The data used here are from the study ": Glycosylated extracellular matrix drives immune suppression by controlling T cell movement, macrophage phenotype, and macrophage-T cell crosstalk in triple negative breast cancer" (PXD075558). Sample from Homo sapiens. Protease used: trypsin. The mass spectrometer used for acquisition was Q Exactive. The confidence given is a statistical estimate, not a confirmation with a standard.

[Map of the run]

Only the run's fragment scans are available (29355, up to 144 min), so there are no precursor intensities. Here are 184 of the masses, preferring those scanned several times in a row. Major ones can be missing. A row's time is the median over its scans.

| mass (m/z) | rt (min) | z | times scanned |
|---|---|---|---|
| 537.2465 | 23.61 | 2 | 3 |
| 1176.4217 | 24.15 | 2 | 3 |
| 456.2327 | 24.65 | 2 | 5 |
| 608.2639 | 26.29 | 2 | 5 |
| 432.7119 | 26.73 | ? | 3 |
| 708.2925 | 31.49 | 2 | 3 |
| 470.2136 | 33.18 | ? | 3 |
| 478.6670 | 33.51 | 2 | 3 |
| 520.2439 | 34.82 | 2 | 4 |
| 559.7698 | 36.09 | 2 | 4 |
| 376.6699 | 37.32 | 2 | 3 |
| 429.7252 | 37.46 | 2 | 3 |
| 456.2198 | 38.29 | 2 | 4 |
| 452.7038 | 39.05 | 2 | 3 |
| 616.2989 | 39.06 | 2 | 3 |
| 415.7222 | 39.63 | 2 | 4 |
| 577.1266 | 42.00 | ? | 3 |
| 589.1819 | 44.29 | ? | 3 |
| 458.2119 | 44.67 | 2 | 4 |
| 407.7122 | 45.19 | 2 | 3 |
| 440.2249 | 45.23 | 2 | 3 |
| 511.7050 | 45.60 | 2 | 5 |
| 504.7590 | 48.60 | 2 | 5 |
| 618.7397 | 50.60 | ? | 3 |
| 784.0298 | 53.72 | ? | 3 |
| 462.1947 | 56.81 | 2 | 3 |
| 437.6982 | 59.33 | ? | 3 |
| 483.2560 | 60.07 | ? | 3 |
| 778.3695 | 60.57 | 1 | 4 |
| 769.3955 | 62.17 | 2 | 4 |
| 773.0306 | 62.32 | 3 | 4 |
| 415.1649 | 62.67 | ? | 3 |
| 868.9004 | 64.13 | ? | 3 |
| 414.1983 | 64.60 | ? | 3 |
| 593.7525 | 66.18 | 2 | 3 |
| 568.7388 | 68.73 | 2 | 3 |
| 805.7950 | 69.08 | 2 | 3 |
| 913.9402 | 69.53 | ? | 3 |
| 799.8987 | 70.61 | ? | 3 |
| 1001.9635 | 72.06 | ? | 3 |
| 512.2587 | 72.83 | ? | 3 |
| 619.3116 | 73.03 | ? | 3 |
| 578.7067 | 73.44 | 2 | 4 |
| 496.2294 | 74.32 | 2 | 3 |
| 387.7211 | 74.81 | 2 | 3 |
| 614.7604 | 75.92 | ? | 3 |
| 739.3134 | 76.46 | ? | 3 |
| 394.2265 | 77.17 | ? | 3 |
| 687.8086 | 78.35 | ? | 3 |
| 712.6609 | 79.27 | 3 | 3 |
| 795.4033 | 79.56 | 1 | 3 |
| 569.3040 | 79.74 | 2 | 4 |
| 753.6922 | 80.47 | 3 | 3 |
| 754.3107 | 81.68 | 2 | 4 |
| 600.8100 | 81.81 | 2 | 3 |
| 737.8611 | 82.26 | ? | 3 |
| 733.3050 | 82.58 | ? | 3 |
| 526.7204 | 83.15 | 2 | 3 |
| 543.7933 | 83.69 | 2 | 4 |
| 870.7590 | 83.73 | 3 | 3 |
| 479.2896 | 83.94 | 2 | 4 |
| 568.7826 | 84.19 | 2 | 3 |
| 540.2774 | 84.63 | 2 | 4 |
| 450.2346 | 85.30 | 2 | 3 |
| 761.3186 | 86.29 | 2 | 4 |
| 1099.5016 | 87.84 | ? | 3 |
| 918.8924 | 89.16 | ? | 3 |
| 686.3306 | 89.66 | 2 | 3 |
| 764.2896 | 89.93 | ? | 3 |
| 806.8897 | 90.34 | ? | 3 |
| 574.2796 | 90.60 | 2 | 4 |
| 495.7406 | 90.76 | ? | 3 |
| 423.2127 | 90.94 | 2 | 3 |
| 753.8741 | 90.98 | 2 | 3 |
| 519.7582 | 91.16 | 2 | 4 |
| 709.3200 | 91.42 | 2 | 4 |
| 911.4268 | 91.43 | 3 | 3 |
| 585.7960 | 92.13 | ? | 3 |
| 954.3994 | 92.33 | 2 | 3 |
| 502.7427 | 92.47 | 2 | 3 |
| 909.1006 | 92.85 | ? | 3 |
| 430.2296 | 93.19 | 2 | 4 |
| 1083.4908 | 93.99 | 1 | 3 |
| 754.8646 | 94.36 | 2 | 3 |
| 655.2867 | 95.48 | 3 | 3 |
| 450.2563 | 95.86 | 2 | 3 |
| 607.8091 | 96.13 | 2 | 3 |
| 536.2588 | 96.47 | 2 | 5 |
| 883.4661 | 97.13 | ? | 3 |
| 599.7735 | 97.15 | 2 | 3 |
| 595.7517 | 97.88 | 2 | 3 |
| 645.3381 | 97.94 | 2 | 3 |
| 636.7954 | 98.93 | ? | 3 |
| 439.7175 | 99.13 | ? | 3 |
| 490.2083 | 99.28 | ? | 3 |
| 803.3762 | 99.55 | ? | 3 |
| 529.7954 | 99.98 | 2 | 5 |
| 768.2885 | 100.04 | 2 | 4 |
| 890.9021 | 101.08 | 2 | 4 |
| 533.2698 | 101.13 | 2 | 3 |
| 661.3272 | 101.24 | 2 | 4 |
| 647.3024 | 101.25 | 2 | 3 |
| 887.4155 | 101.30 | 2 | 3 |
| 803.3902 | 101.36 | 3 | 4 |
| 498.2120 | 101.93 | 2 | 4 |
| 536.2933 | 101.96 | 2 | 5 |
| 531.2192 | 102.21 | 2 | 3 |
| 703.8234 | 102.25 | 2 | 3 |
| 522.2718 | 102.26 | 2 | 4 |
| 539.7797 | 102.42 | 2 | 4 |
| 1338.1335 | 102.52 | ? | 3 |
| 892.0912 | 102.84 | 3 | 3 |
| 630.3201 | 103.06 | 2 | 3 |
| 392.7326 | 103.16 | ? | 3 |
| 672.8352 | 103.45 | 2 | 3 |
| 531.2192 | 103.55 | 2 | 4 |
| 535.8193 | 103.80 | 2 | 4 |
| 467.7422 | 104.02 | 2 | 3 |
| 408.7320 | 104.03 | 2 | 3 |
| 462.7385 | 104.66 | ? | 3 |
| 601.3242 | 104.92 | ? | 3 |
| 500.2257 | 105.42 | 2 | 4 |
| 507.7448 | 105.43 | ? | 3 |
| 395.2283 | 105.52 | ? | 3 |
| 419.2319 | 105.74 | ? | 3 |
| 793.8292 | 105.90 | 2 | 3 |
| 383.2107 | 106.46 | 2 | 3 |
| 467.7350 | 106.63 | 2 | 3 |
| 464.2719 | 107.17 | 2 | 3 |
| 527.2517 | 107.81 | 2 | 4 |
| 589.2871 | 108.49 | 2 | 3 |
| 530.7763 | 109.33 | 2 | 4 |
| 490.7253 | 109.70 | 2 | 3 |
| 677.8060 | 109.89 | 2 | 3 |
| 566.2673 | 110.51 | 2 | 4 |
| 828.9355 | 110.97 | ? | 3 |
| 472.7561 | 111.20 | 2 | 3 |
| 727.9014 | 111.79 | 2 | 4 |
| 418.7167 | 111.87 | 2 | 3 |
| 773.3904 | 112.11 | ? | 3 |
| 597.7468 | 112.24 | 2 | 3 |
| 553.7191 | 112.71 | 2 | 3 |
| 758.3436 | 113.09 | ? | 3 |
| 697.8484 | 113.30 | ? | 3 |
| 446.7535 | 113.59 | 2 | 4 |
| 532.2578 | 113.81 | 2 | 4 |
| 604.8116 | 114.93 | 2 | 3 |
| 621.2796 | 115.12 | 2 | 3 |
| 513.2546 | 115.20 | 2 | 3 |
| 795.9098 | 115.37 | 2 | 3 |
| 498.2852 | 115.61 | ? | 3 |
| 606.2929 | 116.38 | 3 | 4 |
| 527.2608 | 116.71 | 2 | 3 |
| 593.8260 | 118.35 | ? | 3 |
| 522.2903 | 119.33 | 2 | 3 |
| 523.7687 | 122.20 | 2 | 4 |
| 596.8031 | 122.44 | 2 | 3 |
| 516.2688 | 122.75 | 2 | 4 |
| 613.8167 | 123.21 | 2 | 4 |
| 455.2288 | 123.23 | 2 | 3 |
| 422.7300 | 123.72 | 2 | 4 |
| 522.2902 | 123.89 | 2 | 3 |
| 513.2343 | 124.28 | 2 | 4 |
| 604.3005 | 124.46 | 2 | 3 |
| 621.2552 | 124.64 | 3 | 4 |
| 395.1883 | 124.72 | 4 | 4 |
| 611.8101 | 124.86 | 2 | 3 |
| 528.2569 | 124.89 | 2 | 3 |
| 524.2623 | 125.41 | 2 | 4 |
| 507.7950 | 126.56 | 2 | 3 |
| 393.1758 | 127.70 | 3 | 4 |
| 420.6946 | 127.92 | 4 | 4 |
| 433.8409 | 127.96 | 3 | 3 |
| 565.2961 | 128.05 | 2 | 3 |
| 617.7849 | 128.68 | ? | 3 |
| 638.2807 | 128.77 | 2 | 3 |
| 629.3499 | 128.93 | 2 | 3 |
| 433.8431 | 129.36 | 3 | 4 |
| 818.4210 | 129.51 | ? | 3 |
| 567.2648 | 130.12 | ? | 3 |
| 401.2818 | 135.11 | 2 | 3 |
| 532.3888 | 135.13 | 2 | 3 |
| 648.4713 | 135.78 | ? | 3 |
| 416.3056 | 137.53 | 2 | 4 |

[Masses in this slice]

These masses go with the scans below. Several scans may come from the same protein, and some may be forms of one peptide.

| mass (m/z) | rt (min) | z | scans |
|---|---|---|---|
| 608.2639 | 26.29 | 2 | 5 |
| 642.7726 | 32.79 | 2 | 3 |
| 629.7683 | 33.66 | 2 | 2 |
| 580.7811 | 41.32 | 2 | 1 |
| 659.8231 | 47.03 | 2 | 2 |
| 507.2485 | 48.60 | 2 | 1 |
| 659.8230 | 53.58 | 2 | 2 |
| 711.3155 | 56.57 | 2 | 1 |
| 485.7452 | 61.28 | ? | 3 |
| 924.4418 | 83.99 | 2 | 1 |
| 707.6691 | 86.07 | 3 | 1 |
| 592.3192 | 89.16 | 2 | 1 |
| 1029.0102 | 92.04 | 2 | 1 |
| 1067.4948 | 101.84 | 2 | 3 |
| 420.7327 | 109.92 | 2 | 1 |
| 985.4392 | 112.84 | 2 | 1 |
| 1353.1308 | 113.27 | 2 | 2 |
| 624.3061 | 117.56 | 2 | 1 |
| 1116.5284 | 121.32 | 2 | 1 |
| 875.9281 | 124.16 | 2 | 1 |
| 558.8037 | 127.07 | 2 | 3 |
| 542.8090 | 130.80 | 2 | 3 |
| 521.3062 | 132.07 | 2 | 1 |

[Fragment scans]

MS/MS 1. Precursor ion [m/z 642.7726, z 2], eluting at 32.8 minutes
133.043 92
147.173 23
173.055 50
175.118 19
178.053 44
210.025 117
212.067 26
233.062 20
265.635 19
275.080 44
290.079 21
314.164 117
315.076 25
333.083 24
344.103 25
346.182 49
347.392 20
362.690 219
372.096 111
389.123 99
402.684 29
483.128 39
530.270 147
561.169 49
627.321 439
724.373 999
ID: (carb)-EC(cam)NNPPPSGGGR (90%)
Source protein: Complement component C7 (C7, P10643)
Marked peaks: 133.043 = Imm-C(cam); 173.055 = b1; 175.118 = y1; 265.635 = y6^2; 275.080 = internal C(cam)N; 314.164 = y7^2; 315.076 = b2-18; 333.083 = b2; 346.182 = y4; 362.690 = y8^2; 389.123 = internal C(cam)NN; 530.270 = y6; 561.169 = b4; 627.321 = y7; 724.373 = y8

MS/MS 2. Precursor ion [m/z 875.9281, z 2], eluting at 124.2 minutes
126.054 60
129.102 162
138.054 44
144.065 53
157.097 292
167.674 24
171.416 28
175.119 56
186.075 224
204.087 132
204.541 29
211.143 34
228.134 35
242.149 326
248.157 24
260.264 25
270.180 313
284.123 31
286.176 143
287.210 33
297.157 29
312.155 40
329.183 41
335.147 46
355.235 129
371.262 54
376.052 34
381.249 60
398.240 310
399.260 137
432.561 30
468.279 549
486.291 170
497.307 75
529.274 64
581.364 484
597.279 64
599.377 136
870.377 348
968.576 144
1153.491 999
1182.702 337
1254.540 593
ID: (carb)-LLQVTPADSGEYVC(cam)R (90%)
Source protein: Basement membrane-specific heparan sulfate proteoglycan core protein (HSPG2, P98160)
Marked peaks: 129.102 = a1; 157.097 = b1; 175.119 = y1; 228.134 = internal QV; 242.149 = internal LQ; 270.180 = b2; 284.123 = internal PAD; 329.183 = internal QVT; 335.147 = y2; 398.240 = b3; 497.307 = b4; 597.279 = y4; 870.377 = y7; 1153.491 = y10; 1254.540 = y11

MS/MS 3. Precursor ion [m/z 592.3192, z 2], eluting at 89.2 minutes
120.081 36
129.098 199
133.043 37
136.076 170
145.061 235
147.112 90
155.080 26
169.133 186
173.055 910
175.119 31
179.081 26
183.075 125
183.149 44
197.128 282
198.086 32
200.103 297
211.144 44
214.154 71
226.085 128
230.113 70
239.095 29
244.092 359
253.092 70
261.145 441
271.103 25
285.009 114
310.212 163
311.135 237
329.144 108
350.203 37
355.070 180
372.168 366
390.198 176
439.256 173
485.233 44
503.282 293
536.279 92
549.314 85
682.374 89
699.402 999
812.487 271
ID: (carb)-EAQLPVIENK (90%)
Source protein: Plasminogen (PLG, P00747)
Marked peaks: 145.061 = a1; 147.112 = y1; 169.133 = internal PV-28; 173.055 = b1; 183.149 = internal LP-28; 197.128 = internal PV; 200.103 = internal AQ; 211.144 = internal LP; 226.085 = b2-18; 244.092 = b2; 310.212 = internal LPV; 350.203 = y6^2; 390.198 = y3; 439.256 = internal PVIE; 485.233 = b4; 503.282 = y4; 682.374 = y6-17; 699.402 = y6; 812.487 = y7

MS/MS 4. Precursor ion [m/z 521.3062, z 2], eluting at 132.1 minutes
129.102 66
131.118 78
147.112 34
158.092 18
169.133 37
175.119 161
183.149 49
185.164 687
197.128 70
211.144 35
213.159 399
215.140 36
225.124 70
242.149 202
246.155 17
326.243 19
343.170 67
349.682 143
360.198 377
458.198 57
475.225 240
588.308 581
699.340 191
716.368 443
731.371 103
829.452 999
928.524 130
ID: IVLQIDNAR (99%)
Source protein: Keratin, type I cytoskeletal 19 (KRT19, P08727) (or a close relative)
Marked peaks: 158.092 = y1-17; 175.119 = y1; 185.164 = a2; 213.159 = b2; 242.149 = internal LQ; 246.155 = y2; 326.243 = b3; 343.170 = y3-17; 349.682 = y6-18^2; 360.198 = y3; 458.198 = y4-17; 475.225 = y4; 588.308 = y5; 699.340 = y6-17; 716.368 = y6; 829.452 = y7; 928.524 = y8

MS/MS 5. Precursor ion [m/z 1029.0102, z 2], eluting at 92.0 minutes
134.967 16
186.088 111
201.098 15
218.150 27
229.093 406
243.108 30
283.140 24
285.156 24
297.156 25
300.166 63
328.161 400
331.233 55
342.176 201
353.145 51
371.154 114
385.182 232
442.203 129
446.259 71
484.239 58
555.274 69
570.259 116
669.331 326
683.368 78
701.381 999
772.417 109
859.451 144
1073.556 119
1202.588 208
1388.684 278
ID: (carb)-GQVGGQVSVEVDSAPGTDLAK (90%)
Source protein: Keratin, type I cytoskeletal 19 (KRT19, P08727) (or a close relative)
Marked peaks: 186.088 = internal GQ; 201.098 = a2; 218.150 = y2; 229.093 = b2; 243.108 = internal GGQ; 285.156 = internal QVG; 300.166 = a3; 328.161 = b3; 331.233 = y3; 342.176 = internal QVGG; 371.154 = internal DSAP; 385.182 = b4; 442.203 = b5; 446.259 = y4; 484.239 = internal PGTDL; 555.274 = internal PGTDLA; 570.259 = b6; 669.331 = b7; 683.368 = y7-18; 701.381 = y7; 772.417 = y8; 859.451 = y9; 1202.588 = y12; 1388.684 = y14

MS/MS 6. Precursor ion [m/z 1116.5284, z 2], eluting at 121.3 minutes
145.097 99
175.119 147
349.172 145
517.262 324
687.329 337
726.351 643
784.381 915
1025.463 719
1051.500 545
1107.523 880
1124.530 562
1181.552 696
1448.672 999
ID: GETGPAGRP(ox)GEVGPP(ox)GPP(ox)GP(ox)AGEK (35%)
Source protein: Collagen alpha-1(I) chain (COL1A1, P02452), if the peptide is right
Marked peaks: 517.262 = y5; 687.329 = y7; 726.351 = b8; 784.381 = y8; 1025.463 = b11; 1051.500 = y11; 1107.523 = p-18^2; 1124.530 = b12; 1181.552 = b13; 1448.672 = b16

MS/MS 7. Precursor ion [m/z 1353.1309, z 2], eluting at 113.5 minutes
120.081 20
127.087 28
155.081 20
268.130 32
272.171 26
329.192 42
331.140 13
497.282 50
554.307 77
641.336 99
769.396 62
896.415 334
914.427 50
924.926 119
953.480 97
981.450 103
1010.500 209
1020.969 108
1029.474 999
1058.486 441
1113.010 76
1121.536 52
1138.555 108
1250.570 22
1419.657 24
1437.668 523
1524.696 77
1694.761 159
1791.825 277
ID: GFSGLQGPP(ox)GPP(ox)GSP(ox)GEQGPSGASGPAGPR (75%)
Source protein: Collagen alpha-1(I) chain (COL1A1, P02452), if the peptide is right
Marked peaks: 120.081 = Imm-F; 127.087 = internal GP-28; 155.081 = internal GP; 268.130 = internal GPP(ox); 272.171 = y2; 329.192 = y3; 331.140 = b4-18; 497.282 = y5; 554.307 = y6; 641.336 = y7; 769.396 = y9; 896.415 = y20^2; 914.427 = b10; 924.926 = y21^2; 953.480 = y11; 981.450 = y22^2; 1010.500 = y12; 1020.969 = y23-18^2; 1058.486 = y24^2; 1121.536 = y13-17; 1138.555 = y13; 1250.570 = b14-18; 1419.657 = y16-18; 1437.668 = y16; 1524.696 = y17; 1694.761 = y19; 1791.825 = y20

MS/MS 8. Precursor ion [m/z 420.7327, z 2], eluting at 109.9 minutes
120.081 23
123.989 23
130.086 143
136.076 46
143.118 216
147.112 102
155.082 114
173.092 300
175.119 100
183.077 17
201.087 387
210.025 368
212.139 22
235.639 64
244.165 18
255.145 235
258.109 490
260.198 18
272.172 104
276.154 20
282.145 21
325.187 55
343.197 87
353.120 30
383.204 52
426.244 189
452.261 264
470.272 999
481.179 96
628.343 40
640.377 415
ID: AEGIPTPR (98%)
Source protein: Matrix-remodeling-associated protein 5 (MXRA5, Q9NR99)
Marked peaks: 173.092 = a2; 175.119 = y1; 183.077 = b2-18; 201.087 = b2; 235.639 = y4^2; 255.145 = y2-17; 258.109 = b3; 272.172 = y2; 452.261 = y4-18; 470.272 = y4; 640.377 = y6

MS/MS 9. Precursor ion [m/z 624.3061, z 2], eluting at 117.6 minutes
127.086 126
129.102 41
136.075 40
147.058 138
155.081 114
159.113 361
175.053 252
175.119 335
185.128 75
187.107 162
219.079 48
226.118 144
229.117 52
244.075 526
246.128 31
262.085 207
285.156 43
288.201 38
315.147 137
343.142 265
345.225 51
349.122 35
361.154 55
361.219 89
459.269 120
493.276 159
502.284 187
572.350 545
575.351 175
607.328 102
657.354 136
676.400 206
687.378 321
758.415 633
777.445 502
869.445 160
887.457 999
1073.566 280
ID: (carb)-MSVEADINGLR (90%)
Source protein: Keratin, type I cytoskeletal 19 (KRT19, P08727) (or a close relative)
Marked peaks: 147.058 = a1; 159.113 = internal SV-28; 175.053 = b1; 175.119 = y1; 187.107 = internal SV; 229.117 = internal VE; 244.075 = b2-18; 262.085 = b2; 285.156 = internal ING; 288.201 = y2; 343.142 = b3-18; 345.225 = y3; 361.154 = b3; 459.269 = y4; 572.350 = y5; 687.378 = y6; 758.415 = y7; 869.445 = y8-18; 887.457 = y8; 1073.566 = y10

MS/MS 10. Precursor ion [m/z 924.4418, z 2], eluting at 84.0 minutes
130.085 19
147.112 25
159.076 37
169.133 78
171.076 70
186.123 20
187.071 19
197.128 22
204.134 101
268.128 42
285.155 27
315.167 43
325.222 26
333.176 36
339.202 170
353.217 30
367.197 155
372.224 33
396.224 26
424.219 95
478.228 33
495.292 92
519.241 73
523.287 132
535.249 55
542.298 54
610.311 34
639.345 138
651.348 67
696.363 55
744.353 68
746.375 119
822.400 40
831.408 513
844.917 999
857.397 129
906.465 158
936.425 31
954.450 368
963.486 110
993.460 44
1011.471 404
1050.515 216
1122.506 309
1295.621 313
ID: GEP(ox)GPVGVQGPP(ox)GPAGEEGK (70%)
Source protein: Collagen alpha-1(I) chain (COL1A1, P02452), if the peptide is right
Marked peaks: 130.085 = y1-17; 147.112 = y1; 159.076 = a2; 169.133 = internal PV-28; 171.076 = internal P(ox)G; 186.123 = y2-18; 187.071 = b2; 197.128 = internal PV; 204.134 = y2; 268.128 = internal P(ox)GP; 285.155 = internal GVQ; 315.167 = y3-18; 333.176 = y3; 353.217 = internal PVGV; 367.197 = internal P(ox)GPV; 424.219 = internal P(ox)GPVG; 519.241 = y5; 523.287 = internal P(ox)GPVGV; 535.249 = b6-18; 744.353 = y8; 746.375 = y16^2; 822.400 = y18-18^2; 831.408 = y18^2; 857.397 = y9; 954.450 = y10; 993.460 = y11-18; 1011.471 = y11; 1122.506 = y12-17; 1295.621 = y14

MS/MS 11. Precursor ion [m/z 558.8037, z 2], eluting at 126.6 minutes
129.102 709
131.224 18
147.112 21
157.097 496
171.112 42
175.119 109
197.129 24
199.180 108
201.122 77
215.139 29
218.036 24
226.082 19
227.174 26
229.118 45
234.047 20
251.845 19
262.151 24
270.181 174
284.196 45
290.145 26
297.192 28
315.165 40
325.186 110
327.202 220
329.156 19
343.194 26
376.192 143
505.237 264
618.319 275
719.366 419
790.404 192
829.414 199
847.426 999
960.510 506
ID: (carb)-ILGATIENSR (85%)
Source protein: Keratin, type I cytoskeletal 19 (KRT19, P08727) (or a close relative)
Marked peaks: 129.102 = a1; 157.097 = b1; 171.112 = internal LG; 175.119 = y1; 197.129 = internal TI-18; 215.139 = internal TI; 262.151 = y2; 270.181 = b2; 327.202 = b3; 343.194 = internal LGAT; 376.192 = y3; 505.237 = y4; 618.319 = y5; 719.366 = y6; 790.404 = y7; 829.414 = y8-18; 847.426 = y8; 960.510 = y9

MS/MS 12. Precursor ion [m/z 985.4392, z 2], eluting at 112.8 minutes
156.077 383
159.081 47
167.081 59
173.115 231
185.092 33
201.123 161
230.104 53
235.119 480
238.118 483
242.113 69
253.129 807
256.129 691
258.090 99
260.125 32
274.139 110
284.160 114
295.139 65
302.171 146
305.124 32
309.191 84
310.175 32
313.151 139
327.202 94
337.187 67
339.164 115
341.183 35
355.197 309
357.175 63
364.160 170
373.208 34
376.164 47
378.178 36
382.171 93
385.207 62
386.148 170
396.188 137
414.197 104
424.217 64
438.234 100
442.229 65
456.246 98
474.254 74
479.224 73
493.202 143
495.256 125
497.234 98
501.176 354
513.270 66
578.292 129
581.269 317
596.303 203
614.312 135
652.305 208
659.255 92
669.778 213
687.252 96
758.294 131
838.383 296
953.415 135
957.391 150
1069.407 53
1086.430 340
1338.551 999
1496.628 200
ID: ATTVTGTPC(cam)QDWAAQEPH (99%)
Source protein: Plasminogen (PLG, P00747)
Marked peaks: 156.077 = y1; 201.123 = internal TV; 235.119 = y2-18; 242.113 = internal TGT-18; 253.129 = y2; 256.129 = b3-18; 258.090 = internal PC(cam); 260.125 = internal TGT; 274.139 = b3; 284.160 = internal TTV-18; 302.171 = internal TTV; 355.197 = b4-18; 357.175 = internal TGTP; 364.160 = y3-18; 373.208 = b4; 382.171 = y3; 386.148 = internal PC(cam)Q; 456.246 = b5-18; 474.254 = b5; 493.202 = y4-17; 501.176 = internal PC(cam)QD; 513.270 = b6-18; 581.269 = y5; 614.312 = b7-18; 652.305 = y6; 669.778 = y11^2; 687.252 = internal PC(cam)QDW; 758.294 = internal PC(cam)QDWA; 838.383 = y7; 953.415 = y8; 1338.551 = y11; 1496.628 = y13

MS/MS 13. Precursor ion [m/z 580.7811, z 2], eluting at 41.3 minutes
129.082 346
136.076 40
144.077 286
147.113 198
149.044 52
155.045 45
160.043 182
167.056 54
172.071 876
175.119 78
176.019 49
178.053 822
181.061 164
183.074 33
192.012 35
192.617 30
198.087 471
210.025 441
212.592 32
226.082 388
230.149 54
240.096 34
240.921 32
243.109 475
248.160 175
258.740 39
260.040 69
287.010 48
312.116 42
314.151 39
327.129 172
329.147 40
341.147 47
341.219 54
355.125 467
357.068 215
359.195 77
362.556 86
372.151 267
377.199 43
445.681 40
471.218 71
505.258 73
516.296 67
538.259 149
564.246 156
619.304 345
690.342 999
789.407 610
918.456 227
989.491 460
ID: (carb)-QAEVANQETK (85%)
Source protein: Non-histone chromosomal protein HMG-14 (HMGN1, P05114)
Marked peaks: 144.077 = a1; 147.113 = y1; 172.071 = b1; 226.082 = b2-17; 230.149 = y2-18; 243.109 = b2; 248.160 = y2; 355.125 = b3-17; 359.195 = y3-18; 372.151 = b3; 377.199 = y3; 471.218 = b4; 505.258 = y4; 619.304 = y5; 690.342 = y6; 789.407 = y7; 918.456 = y8; 989.491 = y9

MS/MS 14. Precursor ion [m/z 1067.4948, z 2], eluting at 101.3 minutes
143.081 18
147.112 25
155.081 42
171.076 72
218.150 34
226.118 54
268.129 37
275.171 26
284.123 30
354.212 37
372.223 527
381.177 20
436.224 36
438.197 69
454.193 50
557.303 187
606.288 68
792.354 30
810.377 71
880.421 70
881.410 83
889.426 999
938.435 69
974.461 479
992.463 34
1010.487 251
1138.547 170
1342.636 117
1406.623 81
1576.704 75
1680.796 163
ID: GEP(ox)GPP(ox)GPAGFAGPP(ox)GADGQPGAK (35%)
Source protein: Collagen alpha-1(I) chain (COL1A1, P02452), if the peptide is right
Marked peaks: 143.081 = internal P(ox)G-28; 147.112 = y1; 155.081 = internal GP; 171.076 = internal P(ox)G; 218.150 = y2; 226.118 = internal QP; 268.129 = internal P(ox)GP; 275.171 = y3; 354.212 = y4-18; 372.223 = y4; 381.177 = internal P(ox)GPP(ox); 438.197 = internal P(ox)GPP(ox)G; 454.193 = b5; 557.303 = y6; 792.354 = b9; 880.421 = y20-18^2; 889.426 = y20^2; 974.461 = y22^2; 1010.487 = y11; 1138.547 = y13; 1342.636 = y15; 1680.796 = y19

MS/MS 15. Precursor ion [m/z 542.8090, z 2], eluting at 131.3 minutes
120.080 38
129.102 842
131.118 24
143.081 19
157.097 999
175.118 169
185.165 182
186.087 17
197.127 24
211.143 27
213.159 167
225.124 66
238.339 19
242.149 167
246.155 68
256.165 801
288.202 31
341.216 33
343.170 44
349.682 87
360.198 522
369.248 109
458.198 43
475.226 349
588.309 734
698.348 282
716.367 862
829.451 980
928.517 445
Compared with scan 4, the neutral mass is about 43.01 Da heavier. The peaks in common include that scan's y1, y2, y3, y4, y5, y6, y7 and y8. Moved by the same mass: scan 4's b2 to 256.165, b3 to 369.248.
ID: (carb)-IVLQIDNAR (90%)
Source protein: Keratin, type I cytoskeletal 19 (KRT19, P08727) (or a close relative)
Marked peaks: 129.102 = a1; 157.097 = b1; 175.118 = y1; 185.165 = internal VL-28; 186.087 = internal NA; 213.159 = internal VL; 242.149 = internal LQ; 246.155 = y2; 256.165 = b2; 341.216 = internal VLQ; 343.170 = y3-17; 349.682 = y6-18^2; 360.198 = y3; 369.248 = b3; 458.198 = y4-17; 475.226 = y4; 588.309 = y5; 716.367 = y6; 829.451 = y7; 928.517 = y8

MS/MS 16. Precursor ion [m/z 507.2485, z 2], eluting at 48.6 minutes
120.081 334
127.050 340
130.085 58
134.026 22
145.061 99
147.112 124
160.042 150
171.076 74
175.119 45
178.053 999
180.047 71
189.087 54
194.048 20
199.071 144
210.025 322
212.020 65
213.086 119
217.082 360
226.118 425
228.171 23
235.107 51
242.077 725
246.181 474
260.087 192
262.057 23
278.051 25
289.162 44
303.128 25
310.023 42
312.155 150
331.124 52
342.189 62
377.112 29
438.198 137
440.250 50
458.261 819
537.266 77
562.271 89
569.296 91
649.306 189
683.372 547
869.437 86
ID: (carb)-TDAPQPDVK (90%)
Source protein: Calnexin (CANX, P27824)
Marked peaks: 130.085 = y1-17; 145.061 = b1; 147.112 = y1; 213.086 = internal PD; 226.118 = internal PQ; 228.171 = y2-18; 242.077 = b2-18; 246.181 = y2; 260.087 = b2; 303.128 = a3; 312.155 = internal PDV; 331.124 = b3; 342.189 = y6^2; 438.198 = internal PQPD; 440.250 = y4-18; 458.261 = y4; 537.266 = internal PQPDV; 569.296 = y5-17; 683.372 = y6; 869.437 = y8

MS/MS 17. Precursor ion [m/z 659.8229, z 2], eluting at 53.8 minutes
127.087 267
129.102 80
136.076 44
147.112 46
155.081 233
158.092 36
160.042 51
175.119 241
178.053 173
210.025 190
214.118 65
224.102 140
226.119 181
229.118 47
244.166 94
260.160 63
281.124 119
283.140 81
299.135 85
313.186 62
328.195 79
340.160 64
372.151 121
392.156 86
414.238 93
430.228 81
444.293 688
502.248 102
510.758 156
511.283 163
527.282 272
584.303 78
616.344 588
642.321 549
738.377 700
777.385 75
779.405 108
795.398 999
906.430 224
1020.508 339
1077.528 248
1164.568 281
ID: GPSGPQGPGGPP(ox)GP(ox)K (45%); or GPSGPQGPGGP(ox)P(ox)GPK (15%); or GPSGPQGP(ox)GGPP(ox)GPK (10%)
Source protein: Collagen alpha-1(I) chain (COL1A1, P02452), if the peptide is right
Marked peaks (top candidate): 127.087 = a2; 129.102 = y1-18; 147.112 = y1; 155.081 = b2; 214.118 = a3; 224.102 = b3-18; 226.119 = internal PQ; 260.160 = y2; 281.124 = b4-18; 283.140 = internal GPQ; 299.135 = b4; 340.160 = internal GPQG; 430.228 = y4; 502.248 = y11-17^2; 510.758 = y11^2; 527.282 = y5; 584.303 = y6; 738.377 = y8; 795.398 = y9; 906.430 = y10-17; 1020.508 = y11; 1077.528 = y12; 1164.568 = y13

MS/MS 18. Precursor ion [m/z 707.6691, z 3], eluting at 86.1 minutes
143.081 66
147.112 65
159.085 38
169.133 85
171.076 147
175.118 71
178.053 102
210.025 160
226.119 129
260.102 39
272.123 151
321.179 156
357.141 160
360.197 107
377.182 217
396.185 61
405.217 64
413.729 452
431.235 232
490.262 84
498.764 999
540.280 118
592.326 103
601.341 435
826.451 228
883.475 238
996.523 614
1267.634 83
ID: GSP(ox)GADGPAGAP(ox)GTP(ox)GPQGIAGQR (30%)
Source protein: Collagen alpha-1(I) chain (COL1A1, P02452), if the peptide is right
Marked peaks: 143.081 = internal P(ox)G-28; 171.076 = internal P(ox)G; 175.118 = y1; 226.119 = internal PQ; 272.123 = internal P(ox)GT; 357.141 = internal P(ox)GAD; 360.197 = y3; 396.185 = internal P(ox)GPQ; 405.217 = y8-17^2; 413.729 = y8^2; 431.235 = y4; 498.764 = y10^2; 540.280 = y11-18^2; 601.341 = y6; 826.451 = y8; 883.475 = y9; 996.523 = y10; 1267.634 = y13

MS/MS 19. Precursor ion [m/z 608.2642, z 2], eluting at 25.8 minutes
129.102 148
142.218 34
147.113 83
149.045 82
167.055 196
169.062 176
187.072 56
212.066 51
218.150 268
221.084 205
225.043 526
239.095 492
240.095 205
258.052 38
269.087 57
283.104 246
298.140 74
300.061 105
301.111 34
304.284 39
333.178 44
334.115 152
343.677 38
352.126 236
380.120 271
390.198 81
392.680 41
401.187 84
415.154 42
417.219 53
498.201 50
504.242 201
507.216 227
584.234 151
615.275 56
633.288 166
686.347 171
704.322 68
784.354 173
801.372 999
ID: EGNNPAENGDAK (99%)
Source protein: Non-histone chromosomal protein HMG-17 (HMGN2, P05204)
Marked peaks: 129.102 = y1-18; 147.113 = y1; 169.062 = b2-18; 187.072 = b2; 218.150 = y2; 283.104 = b3-18; 298.140 = internal PAE; 301.111 = b3; 333.178 = y3; 390.198 = y4; 392.680 = y8-17^2; 401.187 = y8^2; 415.154 = b4; 504.242 = y5; 584.234 = internal PAENGD; 615.275 = y6-18; 633.288 = y6; 704.322 = y7; 784.354 = y8-17; 801.372 = y8

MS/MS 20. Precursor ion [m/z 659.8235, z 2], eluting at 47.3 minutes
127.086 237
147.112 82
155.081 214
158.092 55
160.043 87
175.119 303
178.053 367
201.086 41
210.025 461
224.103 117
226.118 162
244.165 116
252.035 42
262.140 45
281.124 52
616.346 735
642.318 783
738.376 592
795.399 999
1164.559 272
ID: GPSGPQGP(ox)GGPP(ox)GPK (35%)
Source protein: Collagen alpha-1(I) chain (COL1A1, P02452), if the peptide is right
Marked peaks: 127.086 = a2; 147.112 = y1; 155.081 = b2; 224.103 = b3-18; 226.118 = internal PQ; 244.165 = y2; 281.124 = b4-18; 738.376 = y8; 795.399 = y9; 1164.559 = y13

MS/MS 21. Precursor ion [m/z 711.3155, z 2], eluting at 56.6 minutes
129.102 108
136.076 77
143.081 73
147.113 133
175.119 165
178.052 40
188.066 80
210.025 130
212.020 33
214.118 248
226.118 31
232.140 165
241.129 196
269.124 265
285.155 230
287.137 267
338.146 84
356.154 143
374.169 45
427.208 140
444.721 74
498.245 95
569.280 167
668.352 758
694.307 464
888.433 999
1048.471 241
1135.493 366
ID: (carb)-GSVSC(cam)PTC(cam)QAVGR (80%)
Source protein: Zinc finger protein 512 (ZNF512, Q96ME7), if the peptide is right
Marked peaks: 175.119 = y1; 188.066 = b2; 232.140 = y2; 269.124 = b3-18; 287.137 = b3; 356.154 = b4-18; 374.169 = b4; 444.721 = y8^2; 888.433 = y8; 1048.471 = y9; 1135.493 = y10

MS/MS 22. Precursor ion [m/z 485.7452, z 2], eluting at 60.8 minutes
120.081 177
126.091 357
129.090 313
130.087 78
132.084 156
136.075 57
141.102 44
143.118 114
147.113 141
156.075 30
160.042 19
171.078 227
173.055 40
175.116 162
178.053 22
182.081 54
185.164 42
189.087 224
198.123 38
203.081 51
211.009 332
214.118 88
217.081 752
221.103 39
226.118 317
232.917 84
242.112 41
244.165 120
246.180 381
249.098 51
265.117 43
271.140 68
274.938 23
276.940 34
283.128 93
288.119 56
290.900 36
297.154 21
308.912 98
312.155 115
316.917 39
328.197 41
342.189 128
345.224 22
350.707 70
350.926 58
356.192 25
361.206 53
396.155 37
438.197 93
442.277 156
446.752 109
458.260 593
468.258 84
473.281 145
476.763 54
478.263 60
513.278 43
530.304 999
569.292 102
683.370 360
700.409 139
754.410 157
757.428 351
Relative to scan 16, the neutral mass is about 43.01 Da lighter. Shared peaks include scan 16's y1, y2, y4, y6 and y6^2. Shifted by that mass: that scan's b2 to 217.081, b3 to 288.119.
ID: TDAPQPDVK (99%)
Source protein: Calnexin (CANX, P27824)
Marked peaks: 130.087 = y1-17; 147.113 = y1; 189.087 = a2; 217.081 = b2; 246.180 = y2; 288.119 = b3; 297.154 = internal APQ; 312.155 = internal PDV; 342.189 = y6^2; 361.206 = y3; 438.197 = internal PQPD; 458.260 = y4; 569.292 = y5-17; 683.370 = y6; 754.410 = y7

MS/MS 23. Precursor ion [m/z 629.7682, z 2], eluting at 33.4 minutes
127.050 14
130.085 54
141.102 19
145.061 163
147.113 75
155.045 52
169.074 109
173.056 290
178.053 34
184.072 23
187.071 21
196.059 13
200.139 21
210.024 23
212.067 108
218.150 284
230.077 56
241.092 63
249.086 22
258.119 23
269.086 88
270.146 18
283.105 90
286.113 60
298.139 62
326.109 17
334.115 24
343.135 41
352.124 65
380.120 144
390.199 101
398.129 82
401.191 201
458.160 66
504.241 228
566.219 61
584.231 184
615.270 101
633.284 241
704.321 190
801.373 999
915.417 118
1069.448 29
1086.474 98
Relative to scan 19, the neutral mass is about 43.01 Da heavier. Recurring here: that scan's y1, y2, y4, y5, y6, y7, y8 and y8^2. Shifted by that mass: that scan's b2 to 230.077, b4 to 458.160.
ID: (carb)-EGNNPAENGDAK (85%)
Source protein: Non-histone chromosomal protein HMG-17 (HMGN2, P05204)
Marked peaks: 130.085 = y1-17; 145.061 = a1; 147.113 = y1; 173.056 = b1; 187.071 = internal DA; 200.139 = y2-18; 212.067 = b2-18; 218.150 = y2; 230.077 = b2; 286.113 = internal GNN; 298.139 = internal PAE; 326.109 = b3-18; 390.199 = y4; 401.191 = y8^2; 458.160 = b4; 504.241 = y5; 584.231 = internal PAENGD; 615.270 = y6-18; 633.284 = y6; 704.321 = y7; 801.373 = y8; 915.417 = y9; 1069.448 = y11-17; 1086.474 = y11

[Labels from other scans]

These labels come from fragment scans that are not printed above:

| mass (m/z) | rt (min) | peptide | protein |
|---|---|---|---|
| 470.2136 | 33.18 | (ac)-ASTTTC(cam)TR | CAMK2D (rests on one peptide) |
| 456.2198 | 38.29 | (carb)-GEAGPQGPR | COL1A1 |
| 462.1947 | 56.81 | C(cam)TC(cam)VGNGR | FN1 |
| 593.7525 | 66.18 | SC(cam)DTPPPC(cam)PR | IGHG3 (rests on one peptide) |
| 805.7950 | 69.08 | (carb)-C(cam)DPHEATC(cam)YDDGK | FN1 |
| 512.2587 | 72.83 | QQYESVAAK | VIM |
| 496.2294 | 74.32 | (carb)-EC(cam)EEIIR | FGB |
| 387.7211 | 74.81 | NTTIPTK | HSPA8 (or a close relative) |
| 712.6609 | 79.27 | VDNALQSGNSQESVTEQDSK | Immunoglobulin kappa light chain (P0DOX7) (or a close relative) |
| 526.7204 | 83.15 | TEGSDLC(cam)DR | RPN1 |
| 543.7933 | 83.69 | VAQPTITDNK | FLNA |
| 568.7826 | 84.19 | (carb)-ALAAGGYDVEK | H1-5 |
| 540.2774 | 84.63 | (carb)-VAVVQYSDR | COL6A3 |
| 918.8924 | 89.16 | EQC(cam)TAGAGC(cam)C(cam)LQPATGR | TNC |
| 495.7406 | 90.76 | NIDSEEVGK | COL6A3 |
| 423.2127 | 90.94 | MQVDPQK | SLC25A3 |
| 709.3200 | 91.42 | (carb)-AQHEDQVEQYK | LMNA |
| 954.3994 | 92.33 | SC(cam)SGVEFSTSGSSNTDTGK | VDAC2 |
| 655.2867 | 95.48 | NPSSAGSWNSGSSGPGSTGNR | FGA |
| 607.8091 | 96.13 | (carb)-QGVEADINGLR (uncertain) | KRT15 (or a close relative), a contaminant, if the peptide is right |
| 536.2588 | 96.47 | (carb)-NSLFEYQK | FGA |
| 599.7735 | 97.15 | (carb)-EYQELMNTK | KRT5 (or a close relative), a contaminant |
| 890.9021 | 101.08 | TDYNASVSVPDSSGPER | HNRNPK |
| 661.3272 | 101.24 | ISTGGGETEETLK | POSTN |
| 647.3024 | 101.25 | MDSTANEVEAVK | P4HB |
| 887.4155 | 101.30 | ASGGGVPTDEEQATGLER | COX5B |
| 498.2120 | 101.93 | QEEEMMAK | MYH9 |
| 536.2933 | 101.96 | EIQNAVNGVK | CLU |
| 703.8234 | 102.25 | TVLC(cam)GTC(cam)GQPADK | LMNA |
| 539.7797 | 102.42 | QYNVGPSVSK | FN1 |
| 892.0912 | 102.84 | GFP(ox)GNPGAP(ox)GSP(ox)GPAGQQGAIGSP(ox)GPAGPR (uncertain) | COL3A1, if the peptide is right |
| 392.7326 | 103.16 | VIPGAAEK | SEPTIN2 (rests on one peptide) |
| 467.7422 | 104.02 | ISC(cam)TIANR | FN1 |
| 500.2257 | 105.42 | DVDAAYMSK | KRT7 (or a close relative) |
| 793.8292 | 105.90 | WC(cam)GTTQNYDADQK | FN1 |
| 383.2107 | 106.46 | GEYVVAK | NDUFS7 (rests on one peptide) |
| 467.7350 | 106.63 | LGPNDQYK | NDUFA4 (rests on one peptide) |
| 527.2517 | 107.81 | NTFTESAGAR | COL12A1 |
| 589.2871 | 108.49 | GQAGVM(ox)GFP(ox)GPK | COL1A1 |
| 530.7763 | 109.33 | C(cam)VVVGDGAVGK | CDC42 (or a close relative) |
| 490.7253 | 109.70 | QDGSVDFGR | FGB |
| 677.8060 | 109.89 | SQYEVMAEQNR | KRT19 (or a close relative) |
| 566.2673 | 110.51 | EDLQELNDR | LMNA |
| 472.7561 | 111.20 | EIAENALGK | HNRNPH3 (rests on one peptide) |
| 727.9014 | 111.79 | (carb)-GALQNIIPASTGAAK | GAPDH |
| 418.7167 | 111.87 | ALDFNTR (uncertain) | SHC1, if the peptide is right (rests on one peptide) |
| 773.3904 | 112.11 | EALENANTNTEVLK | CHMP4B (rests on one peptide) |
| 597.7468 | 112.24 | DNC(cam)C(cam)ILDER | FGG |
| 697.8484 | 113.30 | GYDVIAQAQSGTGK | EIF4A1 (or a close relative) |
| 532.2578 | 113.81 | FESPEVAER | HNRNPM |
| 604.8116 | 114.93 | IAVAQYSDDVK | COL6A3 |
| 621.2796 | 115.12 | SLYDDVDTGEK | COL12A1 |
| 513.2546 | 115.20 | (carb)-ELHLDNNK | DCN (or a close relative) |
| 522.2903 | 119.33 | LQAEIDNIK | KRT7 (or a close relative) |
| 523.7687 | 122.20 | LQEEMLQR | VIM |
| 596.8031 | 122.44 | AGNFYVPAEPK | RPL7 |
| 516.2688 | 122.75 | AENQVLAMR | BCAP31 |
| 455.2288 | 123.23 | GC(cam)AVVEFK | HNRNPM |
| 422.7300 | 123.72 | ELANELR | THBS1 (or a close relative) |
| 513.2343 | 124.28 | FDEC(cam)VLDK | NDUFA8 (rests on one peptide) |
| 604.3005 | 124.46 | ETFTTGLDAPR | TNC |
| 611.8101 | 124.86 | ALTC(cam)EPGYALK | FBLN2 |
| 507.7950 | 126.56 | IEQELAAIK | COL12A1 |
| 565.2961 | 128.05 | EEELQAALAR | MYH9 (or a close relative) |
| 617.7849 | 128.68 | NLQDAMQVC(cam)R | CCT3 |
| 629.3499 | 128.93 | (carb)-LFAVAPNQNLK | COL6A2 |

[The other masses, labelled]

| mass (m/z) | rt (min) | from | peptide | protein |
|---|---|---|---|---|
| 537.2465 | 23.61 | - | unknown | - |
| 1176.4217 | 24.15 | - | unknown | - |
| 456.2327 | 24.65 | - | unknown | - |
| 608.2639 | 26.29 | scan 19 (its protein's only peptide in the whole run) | EGNNPAENGDAK | HMGN2 (rests on one peptide) |
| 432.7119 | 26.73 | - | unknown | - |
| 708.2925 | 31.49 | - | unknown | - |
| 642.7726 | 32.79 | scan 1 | (carb)-EC(cam)NNPPPSGGGR | C7 |
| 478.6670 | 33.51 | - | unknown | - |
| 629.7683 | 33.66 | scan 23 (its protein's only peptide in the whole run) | (carb)-EGNNPAENGDAK | HMGN2 (rests on one peptide) |
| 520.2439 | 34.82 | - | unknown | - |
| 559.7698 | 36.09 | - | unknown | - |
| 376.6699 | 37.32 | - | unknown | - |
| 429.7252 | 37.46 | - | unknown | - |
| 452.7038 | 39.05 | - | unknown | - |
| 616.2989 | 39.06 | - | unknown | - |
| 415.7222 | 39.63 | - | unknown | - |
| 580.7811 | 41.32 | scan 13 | (carb)-QAEVANQETK | HMGN1 |
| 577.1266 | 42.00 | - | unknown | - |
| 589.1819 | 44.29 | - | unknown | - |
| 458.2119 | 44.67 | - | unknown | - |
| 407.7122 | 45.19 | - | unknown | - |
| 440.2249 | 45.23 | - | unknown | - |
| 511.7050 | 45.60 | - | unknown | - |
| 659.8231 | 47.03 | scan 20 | GPSGPQGP(ox)GGPP(ox)GPK (only a guess) | COL1A1, if the peptide is right |
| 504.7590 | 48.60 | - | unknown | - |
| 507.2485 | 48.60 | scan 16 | (carb)-TDAPQPDVK | CANX |
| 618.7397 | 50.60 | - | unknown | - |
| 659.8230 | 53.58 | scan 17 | GPSGPQGPGGPP(ox)GP(ox)K (only a guess) | COL1A1, if the peptide is right |
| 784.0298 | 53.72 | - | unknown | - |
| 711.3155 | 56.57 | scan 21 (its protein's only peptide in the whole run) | (carb)-GSVSC(cam)PTC(cam)QAVGR (uncertain) | ZNF512, if the peptide is right (rests on one peptide) |
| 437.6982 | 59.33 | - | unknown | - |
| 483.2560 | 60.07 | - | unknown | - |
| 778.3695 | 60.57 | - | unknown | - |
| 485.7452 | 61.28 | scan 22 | TDAPQPDVK | CANX |
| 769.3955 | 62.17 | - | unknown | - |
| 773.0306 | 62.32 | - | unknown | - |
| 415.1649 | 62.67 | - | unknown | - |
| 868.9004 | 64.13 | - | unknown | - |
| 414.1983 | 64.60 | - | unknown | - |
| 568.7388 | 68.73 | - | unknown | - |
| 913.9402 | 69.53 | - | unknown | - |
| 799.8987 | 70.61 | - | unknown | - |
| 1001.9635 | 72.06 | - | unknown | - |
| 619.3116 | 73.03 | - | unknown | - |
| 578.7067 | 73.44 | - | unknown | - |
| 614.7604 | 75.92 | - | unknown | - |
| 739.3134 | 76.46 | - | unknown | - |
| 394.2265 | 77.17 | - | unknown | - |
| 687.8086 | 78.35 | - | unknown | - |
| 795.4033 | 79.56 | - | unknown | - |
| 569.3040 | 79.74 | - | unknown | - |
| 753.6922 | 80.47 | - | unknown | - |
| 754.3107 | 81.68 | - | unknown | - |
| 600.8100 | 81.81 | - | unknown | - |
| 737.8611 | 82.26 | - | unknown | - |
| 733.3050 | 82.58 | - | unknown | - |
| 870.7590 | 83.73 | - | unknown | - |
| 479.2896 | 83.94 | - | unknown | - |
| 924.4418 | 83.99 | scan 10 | GEP(ox)GPVGVQGPP(ox)GPAGEEGK (uncertain) | COL1A1, if the peptide is right |
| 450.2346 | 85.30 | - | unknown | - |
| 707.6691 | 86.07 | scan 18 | GSP(ox)GADGPAGAP(ox)GTP(ox)GPQGIAGQR (only a guess) | COL1A1, if the peptide is right |
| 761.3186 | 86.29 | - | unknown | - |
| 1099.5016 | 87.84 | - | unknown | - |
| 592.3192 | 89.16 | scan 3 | (carb)-EAQLPVIENK | PLG |
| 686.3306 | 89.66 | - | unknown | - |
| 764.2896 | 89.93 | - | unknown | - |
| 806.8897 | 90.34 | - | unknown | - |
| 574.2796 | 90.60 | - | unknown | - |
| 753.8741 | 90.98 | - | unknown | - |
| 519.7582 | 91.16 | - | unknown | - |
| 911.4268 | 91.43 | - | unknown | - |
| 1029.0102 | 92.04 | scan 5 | (carb)-GQVGGQVSVEVDSAPGTDLAK | KRT19 (or a close relative) |
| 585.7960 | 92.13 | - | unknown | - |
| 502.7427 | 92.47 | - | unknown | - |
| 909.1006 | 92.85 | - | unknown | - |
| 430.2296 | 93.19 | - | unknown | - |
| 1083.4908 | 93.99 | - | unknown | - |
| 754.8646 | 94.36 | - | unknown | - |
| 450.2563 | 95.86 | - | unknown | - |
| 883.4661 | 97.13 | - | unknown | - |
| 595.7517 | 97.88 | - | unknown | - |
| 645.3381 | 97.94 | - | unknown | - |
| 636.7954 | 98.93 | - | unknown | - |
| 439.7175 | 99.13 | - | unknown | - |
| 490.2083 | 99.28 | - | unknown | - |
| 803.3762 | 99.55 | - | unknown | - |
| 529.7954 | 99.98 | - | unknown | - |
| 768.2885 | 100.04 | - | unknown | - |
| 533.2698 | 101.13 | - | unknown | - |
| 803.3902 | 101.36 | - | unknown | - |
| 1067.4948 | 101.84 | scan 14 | GEP(ox)GPP(ox)GPAGFAGPP(ox)GADGQPGAK (only a guess) | COL1A1, if the peptide is right |
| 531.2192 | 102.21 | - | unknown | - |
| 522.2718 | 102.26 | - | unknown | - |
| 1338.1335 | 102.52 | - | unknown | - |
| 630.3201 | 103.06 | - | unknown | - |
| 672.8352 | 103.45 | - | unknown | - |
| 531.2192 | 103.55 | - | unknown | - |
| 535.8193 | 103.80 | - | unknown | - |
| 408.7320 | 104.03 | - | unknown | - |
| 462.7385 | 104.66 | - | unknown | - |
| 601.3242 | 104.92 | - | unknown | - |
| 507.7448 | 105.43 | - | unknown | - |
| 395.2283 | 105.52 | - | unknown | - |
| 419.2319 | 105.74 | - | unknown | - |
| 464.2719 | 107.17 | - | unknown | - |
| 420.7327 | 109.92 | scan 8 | AEGIPTPR | MXRA5 |
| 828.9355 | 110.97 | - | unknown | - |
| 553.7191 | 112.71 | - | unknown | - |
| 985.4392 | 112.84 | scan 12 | ATTVTGTPC(cam)QDWAAQEPH | PLG |
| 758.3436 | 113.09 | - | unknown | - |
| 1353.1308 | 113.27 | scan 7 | GFSGLQGPP(ox)GPP(ox)GSP(ox)GEQGPSGASGPAGPR (uncertain) | COL1A1, if the peptide is right |
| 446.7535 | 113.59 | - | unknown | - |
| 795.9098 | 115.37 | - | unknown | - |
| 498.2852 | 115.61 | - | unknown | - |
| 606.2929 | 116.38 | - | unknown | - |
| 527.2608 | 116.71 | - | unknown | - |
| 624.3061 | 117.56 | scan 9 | (carb)-MSVEADINGLR | KRT19 (or a close relative) |
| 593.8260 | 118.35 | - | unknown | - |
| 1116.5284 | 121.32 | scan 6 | GETGPAGRP(ox)GEVGPP(ox)GPP(ox)GP(ox)AGEK (only a guess) | COL1A1, if the peptide is right |
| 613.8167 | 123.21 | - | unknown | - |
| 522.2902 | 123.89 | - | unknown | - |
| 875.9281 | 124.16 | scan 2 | (carb)-LLQVTPADSGEYVC(cam)R | HSPG2 |
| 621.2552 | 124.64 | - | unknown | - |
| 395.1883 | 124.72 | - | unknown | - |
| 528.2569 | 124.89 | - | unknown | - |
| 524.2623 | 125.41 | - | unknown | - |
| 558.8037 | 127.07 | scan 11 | (carb)-ILGATIENSR | KRT19 (or a close relative) |
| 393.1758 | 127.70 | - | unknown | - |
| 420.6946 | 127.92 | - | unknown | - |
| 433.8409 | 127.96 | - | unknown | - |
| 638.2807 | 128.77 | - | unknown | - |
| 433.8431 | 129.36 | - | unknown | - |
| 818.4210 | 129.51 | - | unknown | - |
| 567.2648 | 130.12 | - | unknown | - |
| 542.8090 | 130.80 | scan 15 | (carb)-IVLQIDNAR | KRT19 (or a close relative) |
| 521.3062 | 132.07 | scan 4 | IVLQIDNAR | KRT19 (or a close relative) |
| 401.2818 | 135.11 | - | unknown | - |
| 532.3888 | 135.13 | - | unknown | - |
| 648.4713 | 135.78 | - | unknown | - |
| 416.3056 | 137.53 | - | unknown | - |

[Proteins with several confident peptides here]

- Scans 3 and 12: 2 peptides of Plasminogen (PLG, P00747). These scans cover residues 494-511 and 718-727 of its 810 residues.
- Scans 4, 5, 9, 11 and 15: 4 peptides of Keratin, type I cytoskeletal 19 (KRT19, P08727). These scans cover residues 141-159, 177-187 and 227-247 of its 400 residues. 2 of the peptides could also come from a close relative.